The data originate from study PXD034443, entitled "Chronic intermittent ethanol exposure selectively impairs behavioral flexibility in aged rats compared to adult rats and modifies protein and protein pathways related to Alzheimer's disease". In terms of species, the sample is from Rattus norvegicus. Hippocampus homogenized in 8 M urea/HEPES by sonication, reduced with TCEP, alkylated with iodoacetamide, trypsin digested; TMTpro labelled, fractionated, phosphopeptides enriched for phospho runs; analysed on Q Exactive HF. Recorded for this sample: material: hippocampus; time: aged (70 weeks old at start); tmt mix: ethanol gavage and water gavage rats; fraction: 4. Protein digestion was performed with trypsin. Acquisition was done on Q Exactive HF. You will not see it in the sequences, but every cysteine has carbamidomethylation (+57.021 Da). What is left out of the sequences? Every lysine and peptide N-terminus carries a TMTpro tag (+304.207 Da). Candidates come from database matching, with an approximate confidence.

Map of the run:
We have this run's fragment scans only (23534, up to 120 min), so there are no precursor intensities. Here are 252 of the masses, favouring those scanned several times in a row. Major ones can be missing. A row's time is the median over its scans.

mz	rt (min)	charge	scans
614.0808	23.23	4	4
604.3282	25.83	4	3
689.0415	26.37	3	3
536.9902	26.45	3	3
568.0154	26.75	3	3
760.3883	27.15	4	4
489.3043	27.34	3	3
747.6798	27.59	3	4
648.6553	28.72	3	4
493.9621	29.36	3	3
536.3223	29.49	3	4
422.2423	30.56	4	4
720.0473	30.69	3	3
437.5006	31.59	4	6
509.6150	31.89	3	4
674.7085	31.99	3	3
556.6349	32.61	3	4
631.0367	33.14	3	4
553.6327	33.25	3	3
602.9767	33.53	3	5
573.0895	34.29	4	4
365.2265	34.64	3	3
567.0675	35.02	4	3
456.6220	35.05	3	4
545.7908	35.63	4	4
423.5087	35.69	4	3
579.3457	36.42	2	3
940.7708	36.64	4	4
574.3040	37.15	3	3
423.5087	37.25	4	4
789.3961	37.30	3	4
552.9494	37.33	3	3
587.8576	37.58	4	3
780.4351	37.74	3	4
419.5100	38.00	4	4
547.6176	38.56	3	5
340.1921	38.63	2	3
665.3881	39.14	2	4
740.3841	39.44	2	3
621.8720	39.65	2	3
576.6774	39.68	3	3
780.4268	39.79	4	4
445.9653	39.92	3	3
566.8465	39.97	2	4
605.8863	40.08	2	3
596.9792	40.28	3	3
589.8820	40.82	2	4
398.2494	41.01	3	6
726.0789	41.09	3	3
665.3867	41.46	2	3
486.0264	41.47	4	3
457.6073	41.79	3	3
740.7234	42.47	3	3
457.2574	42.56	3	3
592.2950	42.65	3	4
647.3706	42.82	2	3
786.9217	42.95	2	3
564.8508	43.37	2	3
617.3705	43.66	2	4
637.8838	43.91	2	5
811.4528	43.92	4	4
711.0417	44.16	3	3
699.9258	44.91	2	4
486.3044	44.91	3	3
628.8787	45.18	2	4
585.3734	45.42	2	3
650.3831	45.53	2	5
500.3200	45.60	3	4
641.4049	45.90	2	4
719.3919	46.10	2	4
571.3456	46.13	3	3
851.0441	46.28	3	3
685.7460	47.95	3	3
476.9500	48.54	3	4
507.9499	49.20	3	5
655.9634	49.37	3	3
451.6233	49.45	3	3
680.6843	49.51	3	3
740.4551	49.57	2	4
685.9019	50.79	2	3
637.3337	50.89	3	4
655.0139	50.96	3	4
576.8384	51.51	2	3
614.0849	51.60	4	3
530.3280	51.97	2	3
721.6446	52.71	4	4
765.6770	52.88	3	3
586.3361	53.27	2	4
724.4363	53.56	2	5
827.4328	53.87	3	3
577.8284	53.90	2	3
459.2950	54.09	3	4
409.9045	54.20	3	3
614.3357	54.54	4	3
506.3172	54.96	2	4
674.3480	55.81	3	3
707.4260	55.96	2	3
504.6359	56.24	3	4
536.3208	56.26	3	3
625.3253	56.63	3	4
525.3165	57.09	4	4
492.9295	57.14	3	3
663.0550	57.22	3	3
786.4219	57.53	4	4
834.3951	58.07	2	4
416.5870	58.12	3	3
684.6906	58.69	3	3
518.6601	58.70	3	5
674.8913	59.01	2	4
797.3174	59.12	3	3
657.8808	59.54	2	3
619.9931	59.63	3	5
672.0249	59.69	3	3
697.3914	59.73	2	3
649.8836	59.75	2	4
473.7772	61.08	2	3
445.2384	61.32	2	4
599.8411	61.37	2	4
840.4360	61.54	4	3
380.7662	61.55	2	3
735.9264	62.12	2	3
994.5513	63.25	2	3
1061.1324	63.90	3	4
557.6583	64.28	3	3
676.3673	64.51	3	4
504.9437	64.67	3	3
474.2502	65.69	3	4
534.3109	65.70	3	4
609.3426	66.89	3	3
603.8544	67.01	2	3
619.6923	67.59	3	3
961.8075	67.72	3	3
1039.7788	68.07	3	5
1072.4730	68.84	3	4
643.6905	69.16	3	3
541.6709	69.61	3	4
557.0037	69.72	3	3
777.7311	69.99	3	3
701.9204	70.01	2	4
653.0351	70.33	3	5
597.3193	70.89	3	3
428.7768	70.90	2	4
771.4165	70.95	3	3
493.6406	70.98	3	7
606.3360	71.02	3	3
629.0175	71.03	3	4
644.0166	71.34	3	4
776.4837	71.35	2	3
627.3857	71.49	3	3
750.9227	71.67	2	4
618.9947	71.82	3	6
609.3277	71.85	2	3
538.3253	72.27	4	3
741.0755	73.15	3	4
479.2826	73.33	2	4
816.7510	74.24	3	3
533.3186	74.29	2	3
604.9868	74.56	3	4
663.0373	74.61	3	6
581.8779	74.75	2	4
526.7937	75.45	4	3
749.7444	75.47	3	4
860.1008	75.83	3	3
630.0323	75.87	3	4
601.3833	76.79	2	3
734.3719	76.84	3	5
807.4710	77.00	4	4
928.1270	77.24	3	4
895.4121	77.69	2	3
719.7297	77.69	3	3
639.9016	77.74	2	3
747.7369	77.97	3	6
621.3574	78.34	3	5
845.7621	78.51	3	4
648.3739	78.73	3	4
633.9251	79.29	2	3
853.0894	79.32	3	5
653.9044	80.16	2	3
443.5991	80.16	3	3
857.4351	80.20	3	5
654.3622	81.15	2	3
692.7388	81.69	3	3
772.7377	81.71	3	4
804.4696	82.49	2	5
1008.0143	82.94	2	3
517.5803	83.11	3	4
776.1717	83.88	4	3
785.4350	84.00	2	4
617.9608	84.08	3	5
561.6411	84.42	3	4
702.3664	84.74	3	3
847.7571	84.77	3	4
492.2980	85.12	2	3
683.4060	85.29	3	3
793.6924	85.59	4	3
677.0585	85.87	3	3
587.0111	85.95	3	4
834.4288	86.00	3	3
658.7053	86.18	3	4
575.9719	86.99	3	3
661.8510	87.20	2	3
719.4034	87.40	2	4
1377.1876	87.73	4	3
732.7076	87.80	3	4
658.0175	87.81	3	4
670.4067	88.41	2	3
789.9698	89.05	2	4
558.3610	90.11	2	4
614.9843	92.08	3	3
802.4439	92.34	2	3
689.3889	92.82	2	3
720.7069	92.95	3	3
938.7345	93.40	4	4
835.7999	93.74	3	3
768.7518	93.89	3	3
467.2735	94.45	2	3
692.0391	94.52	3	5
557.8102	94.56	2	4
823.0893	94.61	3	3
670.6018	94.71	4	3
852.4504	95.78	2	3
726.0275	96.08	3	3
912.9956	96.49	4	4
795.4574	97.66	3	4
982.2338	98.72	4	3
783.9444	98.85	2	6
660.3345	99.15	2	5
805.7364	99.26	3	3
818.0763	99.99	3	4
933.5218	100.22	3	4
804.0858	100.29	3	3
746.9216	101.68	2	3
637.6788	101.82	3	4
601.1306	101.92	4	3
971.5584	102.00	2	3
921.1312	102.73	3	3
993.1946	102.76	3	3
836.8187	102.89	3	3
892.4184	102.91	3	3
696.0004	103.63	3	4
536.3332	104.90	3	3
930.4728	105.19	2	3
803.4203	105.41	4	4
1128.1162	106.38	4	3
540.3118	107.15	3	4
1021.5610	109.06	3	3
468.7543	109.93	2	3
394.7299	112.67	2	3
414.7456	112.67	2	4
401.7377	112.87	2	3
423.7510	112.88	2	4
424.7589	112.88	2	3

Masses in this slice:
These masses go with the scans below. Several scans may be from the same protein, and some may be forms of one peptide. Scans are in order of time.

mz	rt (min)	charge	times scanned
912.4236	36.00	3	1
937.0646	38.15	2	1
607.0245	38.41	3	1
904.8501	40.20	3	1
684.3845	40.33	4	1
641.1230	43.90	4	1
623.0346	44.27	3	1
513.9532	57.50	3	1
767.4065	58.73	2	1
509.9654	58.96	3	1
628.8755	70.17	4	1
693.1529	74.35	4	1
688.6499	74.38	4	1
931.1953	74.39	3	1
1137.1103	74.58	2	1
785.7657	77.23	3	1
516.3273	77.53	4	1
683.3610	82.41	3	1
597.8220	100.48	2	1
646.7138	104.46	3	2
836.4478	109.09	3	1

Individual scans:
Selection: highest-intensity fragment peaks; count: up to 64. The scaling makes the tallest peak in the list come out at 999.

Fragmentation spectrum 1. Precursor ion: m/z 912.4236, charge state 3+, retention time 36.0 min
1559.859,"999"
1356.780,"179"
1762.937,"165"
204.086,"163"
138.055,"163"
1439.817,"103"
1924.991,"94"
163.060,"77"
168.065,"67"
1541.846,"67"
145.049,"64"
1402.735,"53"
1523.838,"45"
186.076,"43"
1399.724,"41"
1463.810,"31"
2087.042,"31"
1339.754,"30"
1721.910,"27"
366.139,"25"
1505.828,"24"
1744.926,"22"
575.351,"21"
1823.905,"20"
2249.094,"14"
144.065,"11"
Fragment ions: nothing assigned
Assignment: no confident match

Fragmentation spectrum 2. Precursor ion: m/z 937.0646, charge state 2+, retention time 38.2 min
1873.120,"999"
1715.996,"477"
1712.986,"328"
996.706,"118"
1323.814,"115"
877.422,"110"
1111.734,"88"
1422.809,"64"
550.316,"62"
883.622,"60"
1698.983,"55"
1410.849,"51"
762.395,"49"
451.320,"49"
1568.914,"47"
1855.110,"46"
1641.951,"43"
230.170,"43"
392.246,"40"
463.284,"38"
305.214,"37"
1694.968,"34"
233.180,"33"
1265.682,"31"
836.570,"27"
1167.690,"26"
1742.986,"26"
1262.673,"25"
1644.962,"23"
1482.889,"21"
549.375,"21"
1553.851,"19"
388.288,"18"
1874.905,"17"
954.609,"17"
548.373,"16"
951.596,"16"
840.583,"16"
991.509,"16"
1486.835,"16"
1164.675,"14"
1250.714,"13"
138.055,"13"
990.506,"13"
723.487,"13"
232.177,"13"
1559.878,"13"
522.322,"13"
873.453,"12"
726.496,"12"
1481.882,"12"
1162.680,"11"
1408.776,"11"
Fragment ions:
y1: 451.320
y2: 883.622
y3: 996.706
y4: 1111.734
y6: 1323.814
y7: 1410.849
y8: 1481.882
b1: 392.246
b2: 463.284
b3: 550.316
b5: 762.395
b6: 877.422
b7: 990.506
b8: 1422.809
a3: 522.322
prec: 1873.120
tag ion: 305.214
b7 M+1: 991.509
Assignment: SASPDDIKK
How sure: almost certain
Source protein: DnaJ heat shock protein family (Hsp40) member B2 (Dnajb2, A0A8I6A3U5)

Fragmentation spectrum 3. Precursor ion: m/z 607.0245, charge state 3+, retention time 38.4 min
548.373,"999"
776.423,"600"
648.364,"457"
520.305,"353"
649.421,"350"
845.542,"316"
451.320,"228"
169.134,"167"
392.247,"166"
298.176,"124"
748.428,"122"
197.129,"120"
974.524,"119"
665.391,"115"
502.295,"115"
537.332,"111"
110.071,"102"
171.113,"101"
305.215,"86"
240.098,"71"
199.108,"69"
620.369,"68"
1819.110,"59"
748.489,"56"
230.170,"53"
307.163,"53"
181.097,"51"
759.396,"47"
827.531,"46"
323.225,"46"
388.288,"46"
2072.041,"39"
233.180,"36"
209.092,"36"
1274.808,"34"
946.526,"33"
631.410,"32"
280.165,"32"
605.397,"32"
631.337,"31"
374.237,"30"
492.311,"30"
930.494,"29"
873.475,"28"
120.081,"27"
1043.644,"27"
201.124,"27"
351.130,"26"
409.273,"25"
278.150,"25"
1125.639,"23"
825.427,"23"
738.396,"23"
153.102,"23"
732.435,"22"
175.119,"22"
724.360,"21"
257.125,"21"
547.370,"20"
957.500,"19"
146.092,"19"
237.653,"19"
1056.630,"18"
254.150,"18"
Fragment ions:
y1: 451.320
y2: 548.373
y3: 649.421
y4: 748.489
y5: 845.542
y7: 1043.644
b1: 392.247
b2: 520.305
b3: 648.364
b4: 776.423
b5: 873.475
b6: 974.524
y3-H2O: 631.410
y5-H2O: 827.531
b2-H2O: 502.295
b3-NH3: 631.337
b4-NH3: 759.396
b6-NH3: 957.500
a2: 492.311
a3: 620.369
a4: 748.428
a6: 946.526
internal PV-CO: 169.134
internal PT-CO: 171.113
internal PT-H2O: 181.097
internal PV: 197.129
internal PT: 199.108
internal VT: 201.124
internal QQ: 257.125
internal TPV-H2O: 280.165
internal TPV: 298.176
tag ion: 305.215
Assignment: SQQQPTPVTPK
How sure: almost certain
Source protein: Histone acetyltransferase KAT7 (Kat7, Q810T5)

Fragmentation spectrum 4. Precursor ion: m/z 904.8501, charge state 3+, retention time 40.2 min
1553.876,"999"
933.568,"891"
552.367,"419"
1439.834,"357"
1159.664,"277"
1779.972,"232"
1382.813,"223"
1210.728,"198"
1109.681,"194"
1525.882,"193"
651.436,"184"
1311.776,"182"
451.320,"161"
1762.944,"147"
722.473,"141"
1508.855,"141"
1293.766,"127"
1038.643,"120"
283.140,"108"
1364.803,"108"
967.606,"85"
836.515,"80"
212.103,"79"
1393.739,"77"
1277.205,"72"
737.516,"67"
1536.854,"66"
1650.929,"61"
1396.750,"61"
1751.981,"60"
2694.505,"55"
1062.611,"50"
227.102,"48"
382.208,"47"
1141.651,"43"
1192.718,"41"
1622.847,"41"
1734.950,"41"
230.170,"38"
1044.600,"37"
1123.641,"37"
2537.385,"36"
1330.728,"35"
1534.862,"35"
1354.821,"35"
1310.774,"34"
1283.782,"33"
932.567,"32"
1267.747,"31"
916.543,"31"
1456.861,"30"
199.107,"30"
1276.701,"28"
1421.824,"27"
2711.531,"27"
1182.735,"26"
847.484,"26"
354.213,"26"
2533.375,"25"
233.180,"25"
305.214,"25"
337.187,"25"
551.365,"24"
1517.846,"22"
Fragment ions:
y1: 451.320
y2: 552.367
y3: 651.436
y4: 722.473
y5: 836.515
y6: 933.568
y7: 1062.611
y8: 1159.664
y10: 1330.728
b1: 737.516
b3: 967.606
b4: 1038.643
b5: 1109.681
b6: 1210.728
b7: 1311.776
b8: 1382.813
b9: 1439.834
b10: 1553.876
b11: 1650.929
b12: 1779.972
y6-NH3: 916.543
y7-H2O: 1044.600
y8-H2O: 1141.651
b6-H2O: 1192.718
b7-H2O: 1293.766
b8-H2O: 1364.803
b9-H2O: 1421.824
b10-NH3: 1536.854
b12-NH3: 1762.944
a6: 1182.735
a7: 1283.782
a8: 1354.821
a10: 1525.882
a12: 1751.981
internal PE-CO: 199.107
internal NP: 212.103
internal PE: 227.102
internal PNA: 283.140
internal PNAV: 382.208
tag ion: 305.214
Assignment: KTEAATTAGNPEPNAVTK
How sure: almost certain
Source protein: Microtubule-associated protein (Map4, A0A8I5ZRQ1)

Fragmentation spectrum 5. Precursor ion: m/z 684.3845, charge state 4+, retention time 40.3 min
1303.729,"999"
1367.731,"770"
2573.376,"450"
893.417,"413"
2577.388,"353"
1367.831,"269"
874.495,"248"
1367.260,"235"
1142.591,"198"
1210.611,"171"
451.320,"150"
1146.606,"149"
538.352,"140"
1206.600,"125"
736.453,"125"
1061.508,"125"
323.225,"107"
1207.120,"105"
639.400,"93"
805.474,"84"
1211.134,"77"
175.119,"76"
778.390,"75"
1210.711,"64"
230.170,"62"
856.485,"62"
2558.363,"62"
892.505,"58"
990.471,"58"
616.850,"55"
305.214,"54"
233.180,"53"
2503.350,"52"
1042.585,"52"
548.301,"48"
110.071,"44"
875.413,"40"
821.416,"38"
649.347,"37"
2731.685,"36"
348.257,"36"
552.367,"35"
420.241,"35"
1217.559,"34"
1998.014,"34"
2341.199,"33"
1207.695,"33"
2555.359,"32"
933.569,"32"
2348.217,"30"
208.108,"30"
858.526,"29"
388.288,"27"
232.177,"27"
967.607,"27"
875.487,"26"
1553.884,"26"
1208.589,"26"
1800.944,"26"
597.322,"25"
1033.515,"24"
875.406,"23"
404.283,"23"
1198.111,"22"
Fragment ions:
y1: 451.320
y2: 552.367
y6: 933.569
y17: 1998.014
b3: 967.607
b10: 1553.884
b17++: 1142.591
tag ion: 305.214
Assignment: KTEAATTAGNPEPNAVTK with a sodium ion in place of a proton (+21.982 Da); the site is not settled
How sure: about even
Source protein: Microtubule-associated protein (Map4, A0A8I5ZRQ1), if the peptide is right

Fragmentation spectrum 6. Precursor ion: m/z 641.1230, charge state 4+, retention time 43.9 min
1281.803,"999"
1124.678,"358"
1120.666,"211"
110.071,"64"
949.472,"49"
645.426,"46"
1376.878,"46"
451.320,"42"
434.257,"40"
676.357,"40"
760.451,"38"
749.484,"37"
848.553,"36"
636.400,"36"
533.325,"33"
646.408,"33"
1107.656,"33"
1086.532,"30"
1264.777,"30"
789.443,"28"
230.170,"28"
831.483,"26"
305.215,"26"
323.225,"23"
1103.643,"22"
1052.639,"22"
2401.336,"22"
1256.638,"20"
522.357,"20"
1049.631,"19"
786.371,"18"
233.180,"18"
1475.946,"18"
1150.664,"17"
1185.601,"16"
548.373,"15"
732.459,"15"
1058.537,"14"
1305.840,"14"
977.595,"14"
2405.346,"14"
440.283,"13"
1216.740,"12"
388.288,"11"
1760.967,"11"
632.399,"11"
Fragment ions:
y1: 451.320
y2: 548.373
y3: 645.426
y6: 1305.840
y7: 1376.878
y8: 1475.946
b3: 676.357
b4: 789.443
b5: 949.472
b6: 1086.532
b7: 1185.601
b8: 1256.638
a6: 1058.537
imm. H: 110.071
tag ion: 305.215
Assignment: NQELCHVAVEKPPK
How sure: almost certain
Source protein: Plexin C1 (Plxnc1, A0A8I5ZKT8)

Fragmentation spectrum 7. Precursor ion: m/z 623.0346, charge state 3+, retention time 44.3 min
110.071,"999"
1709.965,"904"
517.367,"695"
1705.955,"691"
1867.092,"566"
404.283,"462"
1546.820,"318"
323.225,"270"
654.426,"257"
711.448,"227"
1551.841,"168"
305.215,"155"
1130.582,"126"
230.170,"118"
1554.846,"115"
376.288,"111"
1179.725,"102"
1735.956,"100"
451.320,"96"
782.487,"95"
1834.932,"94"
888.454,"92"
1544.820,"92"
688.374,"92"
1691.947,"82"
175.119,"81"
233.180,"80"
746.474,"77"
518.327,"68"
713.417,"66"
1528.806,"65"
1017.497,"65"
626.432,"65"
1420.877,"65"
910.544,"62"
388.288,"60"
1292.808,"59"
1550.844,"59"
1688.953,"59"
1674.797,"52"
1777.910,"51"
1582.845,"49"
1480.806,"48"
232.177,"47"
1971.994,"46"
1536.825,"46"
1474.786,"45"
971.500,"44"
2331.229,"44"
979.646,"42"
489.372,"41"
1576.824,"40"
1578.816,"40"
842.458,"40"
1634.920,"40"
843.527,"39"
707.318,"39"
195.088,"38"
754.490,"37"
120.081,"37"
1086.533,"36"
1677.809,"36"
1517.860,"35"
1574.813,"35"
Fragment ions:
y1: 175.119
y6: 688.374
y8: 888.454
y9: 1017.497
y10: 1130.582
b3: 979.646
b5: 1179.725
b6: 1292.808
b7: 1420.877
prec: 1867.092
tag ion: 305.215
Assignment: KLEAELQSNAR
How sure: highly likely
Source protein: N-myc (and STAT) interactor (Nmi, A0ABK0L347)

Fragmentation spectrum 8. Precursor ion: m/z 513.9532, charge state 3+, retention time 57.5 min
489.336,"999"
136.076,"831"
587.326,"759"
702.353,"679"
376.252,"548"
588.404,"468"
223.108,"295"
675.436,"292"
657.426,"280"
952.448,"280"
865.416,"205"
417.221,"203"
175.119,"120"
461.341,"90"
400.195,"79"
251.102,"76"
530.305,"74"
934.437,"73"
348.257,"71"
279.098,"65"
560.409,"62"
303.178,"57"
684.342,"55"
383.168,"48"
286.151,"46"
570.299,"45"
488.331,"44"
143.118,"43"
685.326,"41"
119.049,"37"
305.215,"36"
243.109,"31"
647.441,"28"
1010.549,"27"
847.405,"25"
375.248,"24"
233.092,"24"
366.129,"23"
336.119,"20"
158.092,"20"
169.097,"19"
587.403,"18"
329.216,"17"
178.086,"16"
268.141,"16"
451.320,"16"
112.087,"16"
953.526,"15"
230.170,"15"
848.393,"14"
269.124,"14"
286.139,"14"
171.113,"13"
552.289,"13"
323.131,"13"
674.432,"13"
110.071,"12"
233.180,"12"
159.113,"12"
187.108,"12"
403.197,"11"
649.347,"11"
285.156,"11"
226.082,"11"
Fragment ions:
y1: 175.119
y2: 303.178
y3: 417.221
y4: 530.305
y5: 587.326
y6: 702.353
y7: 865.416
y8: 952.448
b1: 376.252
b2: 489.336
b3: 588.404
b4: 675.436
b6: 953.526
b7: 1010.549
y1-NH3: 158.092
y2-NH3: 286.151
y3-NH3: 400.195
y5-NH3: 570.299
y6-H2O: 684.342
y6-NH3: 685.326
y7-H2O: 847.405
y7-NH3: 848.393
y8-H2O: 934.437
b4-H2O: 657.426
a1: 348.257
a2: 461.341
a3: 560.409
a4: 647.441
internal GL-CO: 143.118
internal VS-CO: 159.113
internal VS-H2O: 169.097
internal GL: 171.113
internal VS: 187.108
internal SY-CO: 223.108
internal SY-H2O: 233.092
internal NQ: 243.109
internal SY: 251.102
internal YD: 279.098
internal GLN: 285.156
internal DGL: 286.139
internal YDG: 336.119
internal SYD: 366.129
imm. R-NH3: 112.087
imm. Y: 136.076
tag ion: 305.215
Assignment: ALVSYDGLNQR
How sure: almost certain
Source protein: Mammalian ependymin-related protein 1 (Epdr1, Q5XII0)

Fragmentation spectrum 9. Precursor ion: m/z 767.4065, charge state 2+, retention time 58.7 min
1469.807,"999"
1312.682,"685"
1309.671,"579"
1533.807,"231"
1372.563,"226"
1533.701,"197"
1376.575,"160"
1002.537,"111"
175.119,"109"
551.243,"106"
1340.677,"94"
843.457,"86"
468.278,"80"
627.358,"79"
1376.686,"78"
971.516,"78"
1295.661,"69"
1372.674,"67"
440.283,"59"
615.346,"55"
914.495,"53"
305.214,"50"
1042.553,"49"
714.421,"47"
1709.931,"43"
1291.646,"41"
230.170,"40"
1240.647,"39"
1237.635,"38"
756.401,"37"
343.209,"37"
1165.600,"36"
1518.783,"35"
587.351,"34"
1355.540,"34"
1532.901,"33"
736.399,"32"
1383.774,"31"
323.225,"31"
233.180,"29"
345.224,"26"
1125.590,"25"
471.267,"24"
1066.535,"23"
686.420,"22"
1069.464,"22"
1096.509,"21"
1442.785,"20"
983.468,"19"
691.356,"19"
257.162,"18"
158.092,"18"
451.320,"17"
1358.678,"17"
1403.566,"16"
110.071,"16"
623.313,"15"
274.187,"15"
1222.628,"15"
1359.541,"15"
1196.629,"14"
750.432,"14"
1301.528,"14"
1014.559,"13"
Fragment ions:
y1: 175.119
y2: 274.187
y3: 345.224
y7: 691.356
y10: 1066.535
b1: 468.278
b2: 615.346
b3: 714.421
b4: 843.457
b5: 914.495
b6: 971.516
b7: 1042.553
y1-NH3: 158.092
y2-NH3: 257.162
y7-CH4SO: 627.358
y8-CH4SO: 756.401
y10-CH4SO: 1002.537
b8-CH4SO: 1125.590
b9-CH4SO: 1196.629
a1: 440.283
a2: 587.351
a3: 686.420
a7: 1014.559
prec: 1533.807
tag ion: 305.214
Assignment: YFVEAGAM[Oxidation]AVR
How sure: highly likely
Source protein: T-complex protein 1 subunit alpha (Tcp1, P28480)

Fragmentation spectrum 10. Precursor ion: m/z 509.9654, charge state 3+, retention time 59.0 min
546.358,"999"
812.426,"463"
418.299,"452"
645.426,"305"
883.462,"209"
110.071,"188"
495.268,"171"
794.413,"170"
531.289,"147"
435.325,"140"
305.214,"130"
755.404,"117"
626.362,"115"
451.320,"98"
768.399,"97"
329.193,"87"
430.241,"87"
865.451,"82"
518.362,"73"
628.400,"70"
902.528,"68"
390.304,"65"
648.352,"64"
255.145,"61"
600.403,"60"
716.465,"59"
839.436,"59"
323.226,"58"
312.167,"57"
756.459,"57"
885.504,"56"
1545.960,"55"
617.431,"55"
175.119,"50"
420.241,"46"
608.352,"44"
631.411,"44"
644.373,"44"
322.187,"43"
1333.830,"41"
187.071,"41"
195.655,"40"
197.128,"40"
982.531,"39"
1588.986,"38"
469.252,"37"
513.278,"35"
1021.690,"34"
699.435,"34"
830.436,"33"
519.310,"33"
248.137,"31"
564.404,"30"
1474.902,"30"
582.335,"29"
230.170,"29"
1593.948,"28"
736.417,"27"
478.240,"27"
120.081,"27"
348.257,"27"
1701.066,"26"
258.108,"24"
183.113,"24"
Fragment ions:
y1: 451.320
y4: 812.426
y5: 883.462
y6: 982.531
b1: 418.299
b2: 546.358
b3: 645.426
b4: 716.465
y4-H2O: 794.413
y5-H2O: 865.451
b3-NH3: 628.400
b4-NH3: 699.435
a1: 390.304
a2: 518.362
a3: 617.431
tag ion: 305.214
Assignment: IQVANCSK
How sure: almost certain
Source protein: Plexin C1 (Plxnc1, A0A8I5ZKT8)

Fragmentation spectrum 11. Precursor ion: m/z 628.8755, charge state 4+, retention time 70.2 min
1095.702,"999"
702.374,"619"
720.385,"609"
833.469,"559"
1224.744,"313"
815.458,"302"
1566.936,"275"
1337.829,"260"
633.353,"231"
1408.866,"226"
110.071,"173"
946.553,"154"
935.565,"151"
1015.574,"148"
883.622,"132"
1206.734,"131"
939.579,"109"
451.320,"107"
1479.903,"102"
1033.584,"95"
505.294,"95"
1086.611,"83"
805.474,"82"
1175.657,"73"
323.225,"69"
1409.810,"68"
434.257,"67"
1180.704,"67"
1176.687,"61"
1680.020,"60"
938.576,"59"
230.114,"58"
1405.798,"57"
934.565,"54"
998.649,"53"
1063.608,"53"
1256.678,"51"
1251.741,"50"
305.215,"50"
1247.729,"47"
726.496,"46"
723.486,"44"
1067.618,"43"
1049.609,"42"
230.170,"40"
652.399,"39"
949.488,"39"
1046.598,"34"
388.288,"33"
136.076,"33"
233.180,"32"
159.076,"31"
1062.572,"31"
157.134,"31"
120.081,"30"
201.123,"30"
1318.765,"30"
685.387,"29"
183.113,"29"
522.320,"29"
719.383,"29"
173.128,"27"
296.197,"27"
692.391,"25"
Fragment ions:
y1: 451.320
y2: 883.622
y3: 998.649
y4: 1095.702
y5: 1224.744
y6: 1337.829
y7: 1408.866
y8: 1479.903
y9: 1566.936
y10: 1680.020
b1: 434.257
b2: 505.294
b3: 633.353
b4: 720.385
b5: 833.469
b6: 946.553
b7: 1033.584
b9: 1175.657
y5-H2O: 1206.734
b4-H2O: 702.374
b5-H2O: 815.458
b7-H2O: 1015.574
b8-H2O: 1086.611
a4: 692.391
a5: 805.474
internal SA: 159.076
internal SL-CO: 173.128
internal SL-H2O: 183.113
internal SL: 201.123
internal SAA: 230.114
tag ion: 305.215
Assignment: EAQSLISAAIEPDKK
How sure: almost certain
Source protein: Serine and arginine rich splicing factor 11 (Srsf11, A0ABK0LAC0)

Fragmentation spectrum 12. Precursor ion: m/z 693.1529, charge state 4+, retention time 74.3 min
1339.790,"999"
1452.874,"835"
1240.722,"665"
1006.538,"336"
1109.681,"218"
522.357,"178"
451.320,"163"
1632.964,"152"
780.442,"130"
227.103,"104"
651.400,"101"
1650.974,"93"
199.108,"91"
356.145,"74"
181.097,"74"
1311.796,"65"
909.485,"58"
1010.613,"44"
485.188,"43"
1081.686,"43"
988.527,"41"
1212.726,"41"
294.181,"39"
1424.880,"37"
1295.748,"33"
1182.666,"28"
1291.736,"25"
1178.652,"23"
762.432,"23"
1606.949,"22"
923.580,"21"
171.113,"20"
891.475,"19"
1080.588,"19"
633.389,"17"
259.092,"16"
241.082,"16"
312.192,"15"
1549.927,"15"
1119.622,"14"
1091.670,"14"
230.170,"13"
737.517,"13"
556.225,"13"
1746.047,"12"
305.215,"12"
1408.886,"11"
Fragment ions:
y1: 451.320
y2: 522.357
y3: 651.400
y4: 780.442
y5: 909.485
y6: 1006.538
y7: 1119.622
y15++: 988.527
b1: 737.517
b3: 923.580
b4: 1010.613
b5: 1109.681
b6: 1240.722
b7: 1339.790
b8: 1452.874
b9: 1549.927
b10: 1650.974
y3-H2O: 633.389
y4-H2O: 762.432
y5-H2O: 891.475
b5-H2O: 1091.670
b10-H2O: 1632.964
b11-H2O: 1746.047
a5: 1081.686
a6: 1212.726
a7: 1311.796
a8: 1424.880
internal PT-CO: 171.113
internal PT-H2O: 181.097
internal PT: 199.108
internal PE: 227.103
internal EE-H2O: 241.082
internal EE: 259.092
internal LPT-H2O: 294.181
internal LPT: 312.192
internal PEE: 356.145
internal PEEE: 485.188
internal PEEEA: 556.225
tag ion: 305.215
Assignment: KGESVMVLPTLPEEEAK
How sure: almost certain
Source protein: Peroxiredoxin-6 (Prdx6, O35244)

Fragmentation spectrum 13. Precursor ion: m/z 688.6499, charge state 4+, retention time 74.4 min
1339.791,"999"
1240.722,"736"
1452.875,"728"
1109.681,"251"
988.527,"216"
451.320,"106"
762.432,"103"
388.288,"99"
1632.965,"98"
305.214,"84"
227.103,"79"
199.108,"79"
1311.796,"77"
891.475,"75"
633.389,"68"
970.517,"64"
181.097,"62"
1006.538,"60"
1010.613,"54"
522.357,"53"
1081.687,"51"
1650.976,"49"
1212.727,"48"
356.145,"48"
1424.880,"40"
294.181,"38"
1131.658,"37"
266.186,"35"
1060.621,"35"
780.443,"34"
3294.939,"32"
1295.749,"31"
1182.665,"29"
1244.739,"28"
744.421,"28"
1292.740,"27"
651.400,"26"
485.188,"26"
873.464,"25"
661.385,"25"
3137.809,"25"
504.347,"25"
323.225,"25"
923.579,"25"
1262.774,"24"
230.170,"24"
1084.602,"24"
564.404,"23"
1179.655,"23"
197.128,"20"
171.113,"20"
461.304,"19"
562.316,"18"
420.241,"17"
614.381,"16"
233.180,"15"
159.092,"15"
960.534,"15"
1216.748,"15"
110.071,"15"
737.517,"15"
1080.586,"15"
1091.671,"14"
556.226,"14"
Relative to scan 12, the neutral mass is about 18.01 Da lighter. Shared peaks include that scan's b5, b6, b7, b8, b10, y1, y2 and y3. Moved by the same mass: that scan's y4 to 762.432, y5 to 891.475, y6 to 988.527.
Fragment ions:
y1: 451.320
y2: 522.357
y3: 651.400
y4: 762.432
y5: 891.475
y6: 988.527
b1: 737.517
b3: 923.579
b4: 1010.613
b5: 1109.681
b6: 1240.722
b7: 1339.791
b8: 1452.875
b10: 1650.976
y2-H2O: 504.347
y3-H2O: 633.389
y4-H2O: 744.421
y5-H2O: 873.464
y6-H2O: 970.517
b5-H2O: 1091.671
b10-H2O: 1632.965
a5: 1081.687
a6: 1212.727
a7: 1311.796
a8: 1424.880
internal PT-CO: 171.113
internal PT-H2O: 181.097
internal PT: 199.108
internal PE: 227.103
tag ion: 305.214
Assignment: KGESVMVLPTLPEE[Dehydrated]EAK
How sure: about even
Other candidates: KGESVMVLPTLPE[Dehydrated]EEAK (less likely); KGESVMVLPTLPEEE[Dehydrated]AK (less likely)
Source protein: Peroxiredoxin-6 (Prdx6, O35244)

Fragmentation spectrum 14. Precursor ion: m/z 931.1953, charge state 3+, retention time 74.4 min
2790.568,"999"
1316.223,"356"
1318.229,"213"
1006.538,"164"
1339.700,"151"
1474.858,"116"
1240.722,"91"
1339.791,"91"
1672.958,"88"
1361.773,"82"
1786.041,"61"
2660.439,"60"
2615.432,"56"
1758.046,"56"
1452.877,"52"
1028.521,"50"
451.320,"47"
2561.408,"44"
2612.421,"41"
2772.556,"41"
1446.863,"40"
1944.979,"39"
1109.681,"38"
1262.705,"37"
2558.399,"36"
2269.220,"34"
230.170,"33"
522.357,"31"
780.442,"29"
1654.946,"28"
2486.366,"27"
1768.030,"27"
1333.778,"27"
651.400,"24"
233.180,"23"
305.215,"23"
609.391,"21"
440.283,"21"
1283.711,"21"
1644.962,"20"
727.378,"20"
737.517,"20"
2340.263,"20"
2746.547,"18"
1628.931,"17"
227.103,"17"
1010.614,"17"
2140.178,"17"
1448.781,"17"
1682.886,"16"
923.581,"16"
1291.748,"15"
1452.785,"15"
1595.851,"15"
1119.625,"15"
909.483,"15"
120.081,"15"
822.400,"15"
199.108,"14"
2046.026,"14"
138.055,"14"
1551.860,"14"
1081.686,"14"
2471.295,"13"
Fragment ions: nothing assigned
Assignment: no confident match

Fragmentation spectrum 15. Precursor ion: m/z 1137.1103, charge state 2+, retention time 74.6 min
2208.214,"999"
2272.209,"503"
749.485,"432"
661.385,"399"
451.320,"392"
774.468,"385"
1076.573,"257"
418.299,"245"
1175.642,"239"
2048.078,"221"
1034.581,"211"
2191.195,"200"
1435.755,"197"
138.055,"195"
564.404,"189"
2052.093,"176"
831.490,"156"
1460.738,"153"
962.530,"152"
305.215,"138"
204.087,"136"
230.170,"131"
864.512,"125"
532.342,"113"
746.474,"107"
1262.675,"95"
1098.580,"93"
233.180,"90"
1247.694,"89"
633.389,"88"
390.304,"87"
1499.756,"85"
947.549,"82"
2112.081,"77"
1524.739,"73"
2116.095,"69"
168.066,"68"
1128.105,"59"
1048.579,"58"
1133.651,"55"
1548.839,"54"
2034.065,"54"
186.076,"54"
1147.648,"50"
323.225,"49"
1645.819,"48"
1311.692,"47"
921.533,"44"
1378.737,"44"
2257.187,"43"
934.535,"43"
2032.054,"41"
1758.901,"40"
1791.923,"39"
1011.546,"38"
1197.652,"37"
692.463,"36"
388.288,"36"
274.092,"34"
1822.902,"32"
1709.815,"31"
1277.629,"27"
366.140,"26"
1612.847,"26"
Fragment ions:
y1: 451.320
y2: 564.404
y3: 692.463
y4: 749.485
y5: 864.512
y6: 1011.546
y7: 1098.580
y8: 1197.652
y9: 1311.692
y11: 1499.756
y12: 1612.847
b1: 418.299
b2: 532.342
b3: 661.385
b4: 774.468
b5: 831.490
b6: 962.530
b7: 1076.573
b8: 1175.642
b9: 1262.675
b11: 1524.739
b13: 1709.815
b14: 1822.902
y6-CH4SO: 947.549
y7-CH4SO: 1034.581
y8-CH4SO: 1133.651
y9-CH4SO: 1247.694
y10-CH4SO: 1378.737
y11-CH4SO: 1435.755
y12-CH4SO: 1548.839
y14-CH4SO: 1791.923
b11-CH4SO: 1460.738
b13-CH4SO: 1645.819
b14-CH4SO: 1758.901
a1: 390.304
a3: 633.389
a4: 746.474
a6: 934.535
a7: 1048.579
a8: 1147.648
prec-H2O++: 1128.105
tag ion: 305.215
Assignment: LNEIGMNVSM[Oxidation]DGQLK
How sure: almost certain
Source protein: Microtubule-associated protein (Map4, A0A8I5ZRQ1)

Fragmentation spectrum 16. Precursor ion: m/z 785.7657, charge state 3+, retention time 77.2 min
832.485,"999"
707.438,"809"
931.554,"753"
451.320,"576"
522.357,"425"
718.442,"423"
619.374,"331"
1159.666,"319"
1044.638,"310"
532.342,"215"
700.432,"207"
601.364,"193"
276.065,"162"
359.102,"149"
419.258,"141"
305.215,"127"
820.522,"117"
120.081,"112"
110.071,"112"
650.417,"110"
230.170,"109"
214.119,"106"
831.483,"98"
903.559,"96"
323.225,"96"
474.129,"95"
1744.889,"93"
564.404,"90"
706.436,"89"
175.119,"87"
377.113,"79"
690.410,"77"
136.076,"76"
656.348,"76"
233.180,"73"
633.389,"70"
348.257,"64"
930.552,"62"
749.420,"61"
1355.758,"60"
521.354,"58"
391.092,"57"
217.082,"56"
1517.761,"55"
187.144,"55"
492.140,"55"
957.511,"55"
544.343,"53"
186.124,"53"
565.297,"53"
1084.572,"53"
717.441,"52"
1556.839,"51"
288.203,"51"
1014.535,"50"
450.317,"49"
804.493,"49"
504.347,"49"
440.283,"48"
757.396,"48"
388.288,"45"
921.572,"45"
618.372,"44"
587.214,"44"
Fragment ions:
y1: 451.320
y2: 522.357
y3: 650.417
y4: 707.438
y5: 820.522
y6: 921.572
b1: 419.258
b2: 532.342
b3: 619.374
b4: 718.442
b5: 832.485
b6: 931.554
b7: 1044.638
b8: 1159.666
y3-NH3: 633.389
y4-NH3: 690.410
y6-H2O: 903.559
b3-H2O: 601.364
b4-H2O: 700.432
b11-H2O: 1517.761
a2: 504.347
a5: 804.493
internal VN-CO: 186.124
internal VN: 214.119
internal DT: 217.082
internal DC: 276.065
internal CDT-H2O: 359.102
internal CDT: 377.113
internal DCD: 391.092
internal DCDT: 492.140
tag ion: 305.215
Assignment: NISVNVLDCDTIGQAK
How sure: almost certain
Source protein: Plexin C1 (Plxnc1, A0A8I5ZKT8)

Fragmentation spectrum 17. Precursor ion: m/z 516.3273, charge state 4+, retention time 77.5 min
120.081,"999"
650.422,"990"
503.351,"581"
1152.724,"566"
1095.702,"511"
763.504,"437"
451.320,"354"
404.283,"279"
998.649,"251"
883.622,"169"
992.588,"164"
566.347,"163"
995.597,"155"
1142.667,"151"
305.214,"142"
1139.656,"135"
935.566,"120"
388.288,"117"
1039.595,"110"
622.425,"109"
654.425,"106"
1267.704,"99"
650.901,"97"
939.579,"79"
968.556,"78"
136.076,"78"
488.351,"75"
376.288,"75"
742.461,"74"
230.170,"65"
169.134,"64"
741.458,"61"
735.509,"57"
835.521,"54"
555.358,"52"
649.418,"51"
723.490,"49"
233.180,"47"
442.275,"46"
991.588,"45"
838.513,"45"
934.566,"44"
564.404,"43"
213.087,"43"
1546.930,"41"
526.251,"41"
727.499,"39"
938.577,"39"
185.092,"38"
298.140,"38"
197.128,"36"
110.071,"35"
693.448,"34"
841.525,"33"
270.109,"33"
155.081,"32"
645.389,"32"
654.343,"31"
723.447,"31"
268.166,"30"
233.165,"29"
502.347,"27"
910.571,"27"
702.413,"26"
Fragment ions:
y1: 451.320
y2: 883.622
y3: 998.649
y4: 1095.702
y5: 1152.724
b1: 404.283
b2: 503.351
b3: 650.422
b4: 763.504
b5: 910.571
a1: 376.288
a3: 622.425
a4: 735.509
internal GP: 155.081
internal PD-CO: 185.092
internal PD: 213.087
internal GPD: 270.109
internal PDK: 645.389
internal GPDK: 702.413
imm. F: 120.081
tag ion: 305.214
Assignment: VVFIFGPDKK
How sure: almost certain
Source protein: Peroxiredoxin-6 (Prdx6, O35244)

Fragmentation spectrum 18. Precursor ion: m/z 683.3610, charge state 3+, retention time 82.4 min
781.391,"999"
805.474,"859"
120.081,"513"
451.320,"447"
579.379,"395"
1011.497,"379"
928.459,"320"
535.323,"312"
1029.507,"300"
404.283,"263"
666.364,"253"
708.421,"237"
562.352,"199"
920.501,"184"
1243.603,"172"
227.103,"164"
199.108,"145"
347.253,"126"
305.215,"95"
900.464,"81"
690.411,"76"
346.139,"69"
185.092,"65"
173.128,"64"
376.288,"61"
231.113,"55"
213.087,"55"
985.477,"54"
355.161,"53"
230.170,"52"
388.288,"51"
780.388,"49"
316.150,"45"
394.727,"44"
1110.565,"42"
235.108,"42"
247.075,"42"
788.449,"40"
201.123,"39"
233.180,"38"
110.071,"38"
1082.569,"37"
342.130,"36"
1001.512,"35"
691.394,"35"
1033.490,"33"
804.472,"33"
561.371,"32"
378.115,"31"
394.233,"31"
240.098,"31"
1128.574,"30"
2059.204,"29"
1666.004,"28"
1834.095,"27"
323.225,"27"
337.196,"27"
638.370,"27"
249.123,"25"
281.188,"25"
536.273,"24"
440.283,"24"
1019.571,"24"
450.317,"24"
Fragment ions:
y1: 451.320
y2: 579.379
y3: 708.421
y4: 805.474
y5: 920.501
y6: 1019.571
b1: 404.283
b2: 535.323
b3: 666.364
b4: 781.391
b5: 928.459
b6: 1029.507
b7: 1128.574
b8: 1243.603
y2-H2O: 561.371
y2-NH3: 562.352
y3-H2O: 690.411
y3-NH3: 691.394
y4-NH3: 788.449
y4-H2O++: 394.233
y4-NH3++: 394.727
b6-H2O: 1011.497
b7-H2O: 1110.565
a1: 376.288
a3: 638.370
a5: 900.464
a6: 1001.512
internal TV-CO: 173.128
internal DP-CO: 185.092
internal PE-CO: 199.108
internal TV: 201.123
internal DP: 213.087
internal PE: 227.103
internal FT-H2O: 231.113
internal MD: 247.075
internal FT: 249.123
internal TVD: 316.150
internal DPE: 342.130
internal PEQ: 355.161
internal MMD: 378.115
imm. F: 120.081
tag ion: 305.215
Assignment: VMMDFTVDPEQK
How sure: almost certain
Source protein: Small ribosomal subunit protein mS39 (Ptcd3, A0A8I6ANU2)

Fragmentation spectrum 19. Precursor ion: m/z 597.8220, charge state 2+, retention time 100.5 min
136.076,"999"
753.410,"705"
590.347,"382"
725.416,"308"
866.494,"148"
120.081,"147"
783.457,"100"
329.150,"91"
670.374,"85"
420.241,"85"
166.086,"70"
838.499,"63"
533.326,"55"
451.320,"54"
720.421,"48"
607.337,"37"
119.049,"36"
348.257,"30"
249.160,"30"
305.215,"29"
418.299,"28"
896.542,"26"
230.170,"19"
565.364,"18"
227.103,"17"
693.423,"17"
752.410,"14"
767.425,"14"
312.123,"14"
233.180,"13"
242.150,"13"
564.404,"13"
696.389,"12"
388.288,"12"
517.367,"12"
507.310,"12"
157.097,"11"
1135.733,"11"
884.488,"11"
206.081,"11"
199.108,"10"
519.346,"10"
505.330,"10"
Fragment ions:
y1: 166.086
y2: 329.150
b1: 420.241
b2: 533.326
b3: 590.347
b4: 753.410
b5: 866.494
a2: 505.330
a4: 725.416
a5: 838.499
imm. F: 120.081
imm. Y: 136.076
tag ion: 305.215
Assignment: DLGYIYF
How sure: almost certain
Source protein: Ubiquitin carboxyl-terminal hydrolase (Usp5, A6ILL7)

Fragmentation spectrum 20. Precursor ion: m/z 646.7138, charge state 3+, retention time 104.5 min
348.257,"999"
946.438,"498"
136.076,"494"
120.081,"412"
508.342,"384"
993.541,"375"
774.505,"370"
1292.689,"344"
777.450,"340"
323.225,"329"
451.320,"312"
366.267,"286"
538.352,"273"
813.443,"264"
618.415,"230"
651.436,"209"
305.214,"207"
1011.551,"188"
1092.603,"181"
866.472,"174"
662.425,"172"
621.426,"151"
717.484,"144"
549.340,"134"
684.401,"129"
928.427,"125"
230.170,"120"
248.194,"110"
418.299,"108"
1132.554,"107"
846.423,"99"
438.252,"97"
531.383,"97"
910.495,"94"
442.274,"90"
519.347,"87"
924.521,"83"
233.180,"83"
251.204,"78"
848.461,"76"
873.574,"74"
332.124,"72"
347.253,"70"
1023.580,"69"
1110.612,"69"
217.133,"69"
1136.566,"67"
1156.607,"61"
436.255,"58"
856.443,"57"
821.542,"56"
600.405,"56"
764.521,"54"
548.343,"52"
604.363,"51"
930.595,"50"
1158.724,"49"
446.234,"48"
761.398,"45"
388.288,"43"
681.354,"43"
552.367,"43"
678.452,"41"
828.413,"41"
Fragment ions:
y1: 451.320
y2: 538.352
y3: 651.436
y4: 764.521
b1: 436.255
b2: 549.340
b3: 662.425
b4: 777.450
b5: 924.521
b6: 1011.551
b6-H2O: 993.541
b7-H2O: 1156.607
imm. F: 120.081
imm. Y: 136.076
tag ion: 305.214
Assignment: MLIDFSYLLSK
How sure: almost certain
Source protein: Histone acetyltransferase KAT7 (Kat7, Q810T5)

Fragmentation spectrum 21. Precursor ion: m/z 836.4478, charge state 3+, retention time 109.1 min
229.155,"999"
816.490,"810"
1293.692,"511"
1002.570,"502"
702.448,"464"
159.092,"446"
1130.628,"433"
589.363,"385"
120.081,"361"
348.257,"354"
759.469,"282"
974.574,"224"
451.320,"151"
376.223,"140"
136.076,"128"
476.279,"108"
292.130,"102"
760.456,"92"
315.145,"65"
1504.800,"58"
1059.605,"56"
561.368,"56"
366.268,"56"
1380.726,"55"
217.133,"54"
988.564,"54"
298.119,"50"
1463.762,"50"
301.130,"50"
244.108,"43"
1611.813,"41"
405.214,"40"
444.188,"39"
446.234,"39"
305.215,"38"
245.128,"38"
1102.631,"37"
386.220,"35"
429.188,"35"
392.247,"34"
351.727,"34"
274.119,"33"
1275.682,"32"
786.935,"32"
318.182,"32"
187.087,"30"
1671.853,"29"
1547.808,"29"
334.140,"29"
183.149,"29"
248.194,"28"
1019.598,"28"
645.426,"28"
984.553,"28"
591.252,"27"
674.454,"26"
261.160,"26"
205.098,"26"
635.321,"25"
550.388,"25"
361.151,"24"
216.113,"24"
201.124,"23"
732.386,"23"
Fragment ions:
y2: 229.155
y3: 376.223
b2: 476.279
b3: 589.363
b4: 702.448
b5: 759.469
b6: 816.490
b7: 1002.570
b8: 1130.628
b9: 1293.692
b10: 1380.726
b7-H2O: 984.553
b9-H2O: 1275.682
b11-H2O: 1463.762
b12-NH3: 1611.813
a3: 561.368
a4: 674.454
a7: 974.574
a8: 1102.631
internal GF: 205.098
internal GW-CO: 216.113
internal FP-CO: 217.133
internal GW: 244.108
internal FP: 245.128
internal FL: 261.160
internal QY: 292.130
internal GGW: 301.130
internal WQ: 315.145
internal GFL: 318.182
internal SGFL: 405.214
internal GGWQ: 429.188
imm. F: 120.081
imm. Y: 136.076
imm. W: 159.092
tag ion: 305.215
Assignment: GNLLGGWQYSTFSGFLVFPL
How sure: almost certain
Source protein: Similar to cerebellin 4 (Cbln4, A6KKW1)

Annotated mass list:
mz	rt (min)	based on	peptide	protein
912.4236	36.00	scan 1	unassigned	-
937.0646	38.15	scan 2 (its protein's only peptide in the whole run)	SASPDDIKK	Dnajb2 (rests on one peptide)
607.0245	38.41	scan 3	SQQQPTPVTPK	Kat7
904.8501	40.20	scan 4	KTEAATTAGNPEPNAVTK	Map4
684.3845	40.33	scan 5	KTEAATTAGNPEPNAVTK with a sodium ion in place of a proton (+21.982 Da); the site is not settled (only a guess)	Map4, if the peptide is right
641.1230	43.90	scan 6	NQELCHVAVEKPPK	Plxnc1
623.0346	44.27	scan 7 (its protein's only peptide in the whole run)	KLEAELQSNAR	Nmi (rests on one peptide)
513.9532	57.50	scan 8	ALVSYDGLNQR	Epdr1
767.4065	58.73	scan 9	YFVEAGAM[Oxidation]AVR	Tcp1
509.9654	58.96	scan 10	IQVANCSK	Plxnc1
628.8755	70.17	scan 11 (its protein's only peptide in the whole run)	EAQSLISAAIEPDKK	Srsf11 (rests on one peptide)
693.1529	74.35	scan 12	KGESVMVLPTLPEEEAK	Prdx6
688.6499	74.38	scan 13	KGESVMVLPTLPEE[Dehydrated]EAK (site uncertain)	Prdx6
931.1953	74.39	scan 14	unassigned	-
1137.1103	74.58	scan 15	LNEIGMNVSM[Oxidation]DGQLK	Map4
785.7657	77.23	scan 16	NISVNVLDCDTIGQAK	Plxnc1
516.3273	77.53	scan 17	VVFIFGPDKK	Prdx6
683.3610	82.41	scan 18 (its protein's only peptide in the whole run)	VMMDFTVDPEQK	Ptcd3 (rests on one peptide)
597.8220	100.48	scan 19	DLGYIYF	Usp5
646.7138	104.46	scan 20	MLIDFSYLLSK	Kat7
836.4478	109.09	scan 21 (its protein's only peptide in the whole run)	GNLLGGWQYSTFSGFLVFPL	Cbln4 (rests on one peptide)

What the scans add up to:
- Scans 3 and 20: 2 peptides of Histone acetyltransferase KAT7 (Kat7, Q810T5). These scans cover residues 81-91 and 490-500 of its 612 residues.
- Scans 4 and 15: 2 peptides of Microtubule-associated protein (Map4, A0A8I5ZRQ1). These scans cover residues 52-66 and 711-728 of its 904 residues. Scan 5 may belong here too.
- Scans 6, 10 and 16: 3 peptides of Plexin C1 (Plxnc1, A0A8I5ZKT8). These scans cover residues 635-642, 814-827 and 1410-1425 of its 1759 residues.
- Scans 12, 13 and 17: 2 peptides of Peroxiredoxin-6 (Prdx6, O35244). These scans cover residues 133-142 and 183-199 of its 224 residues.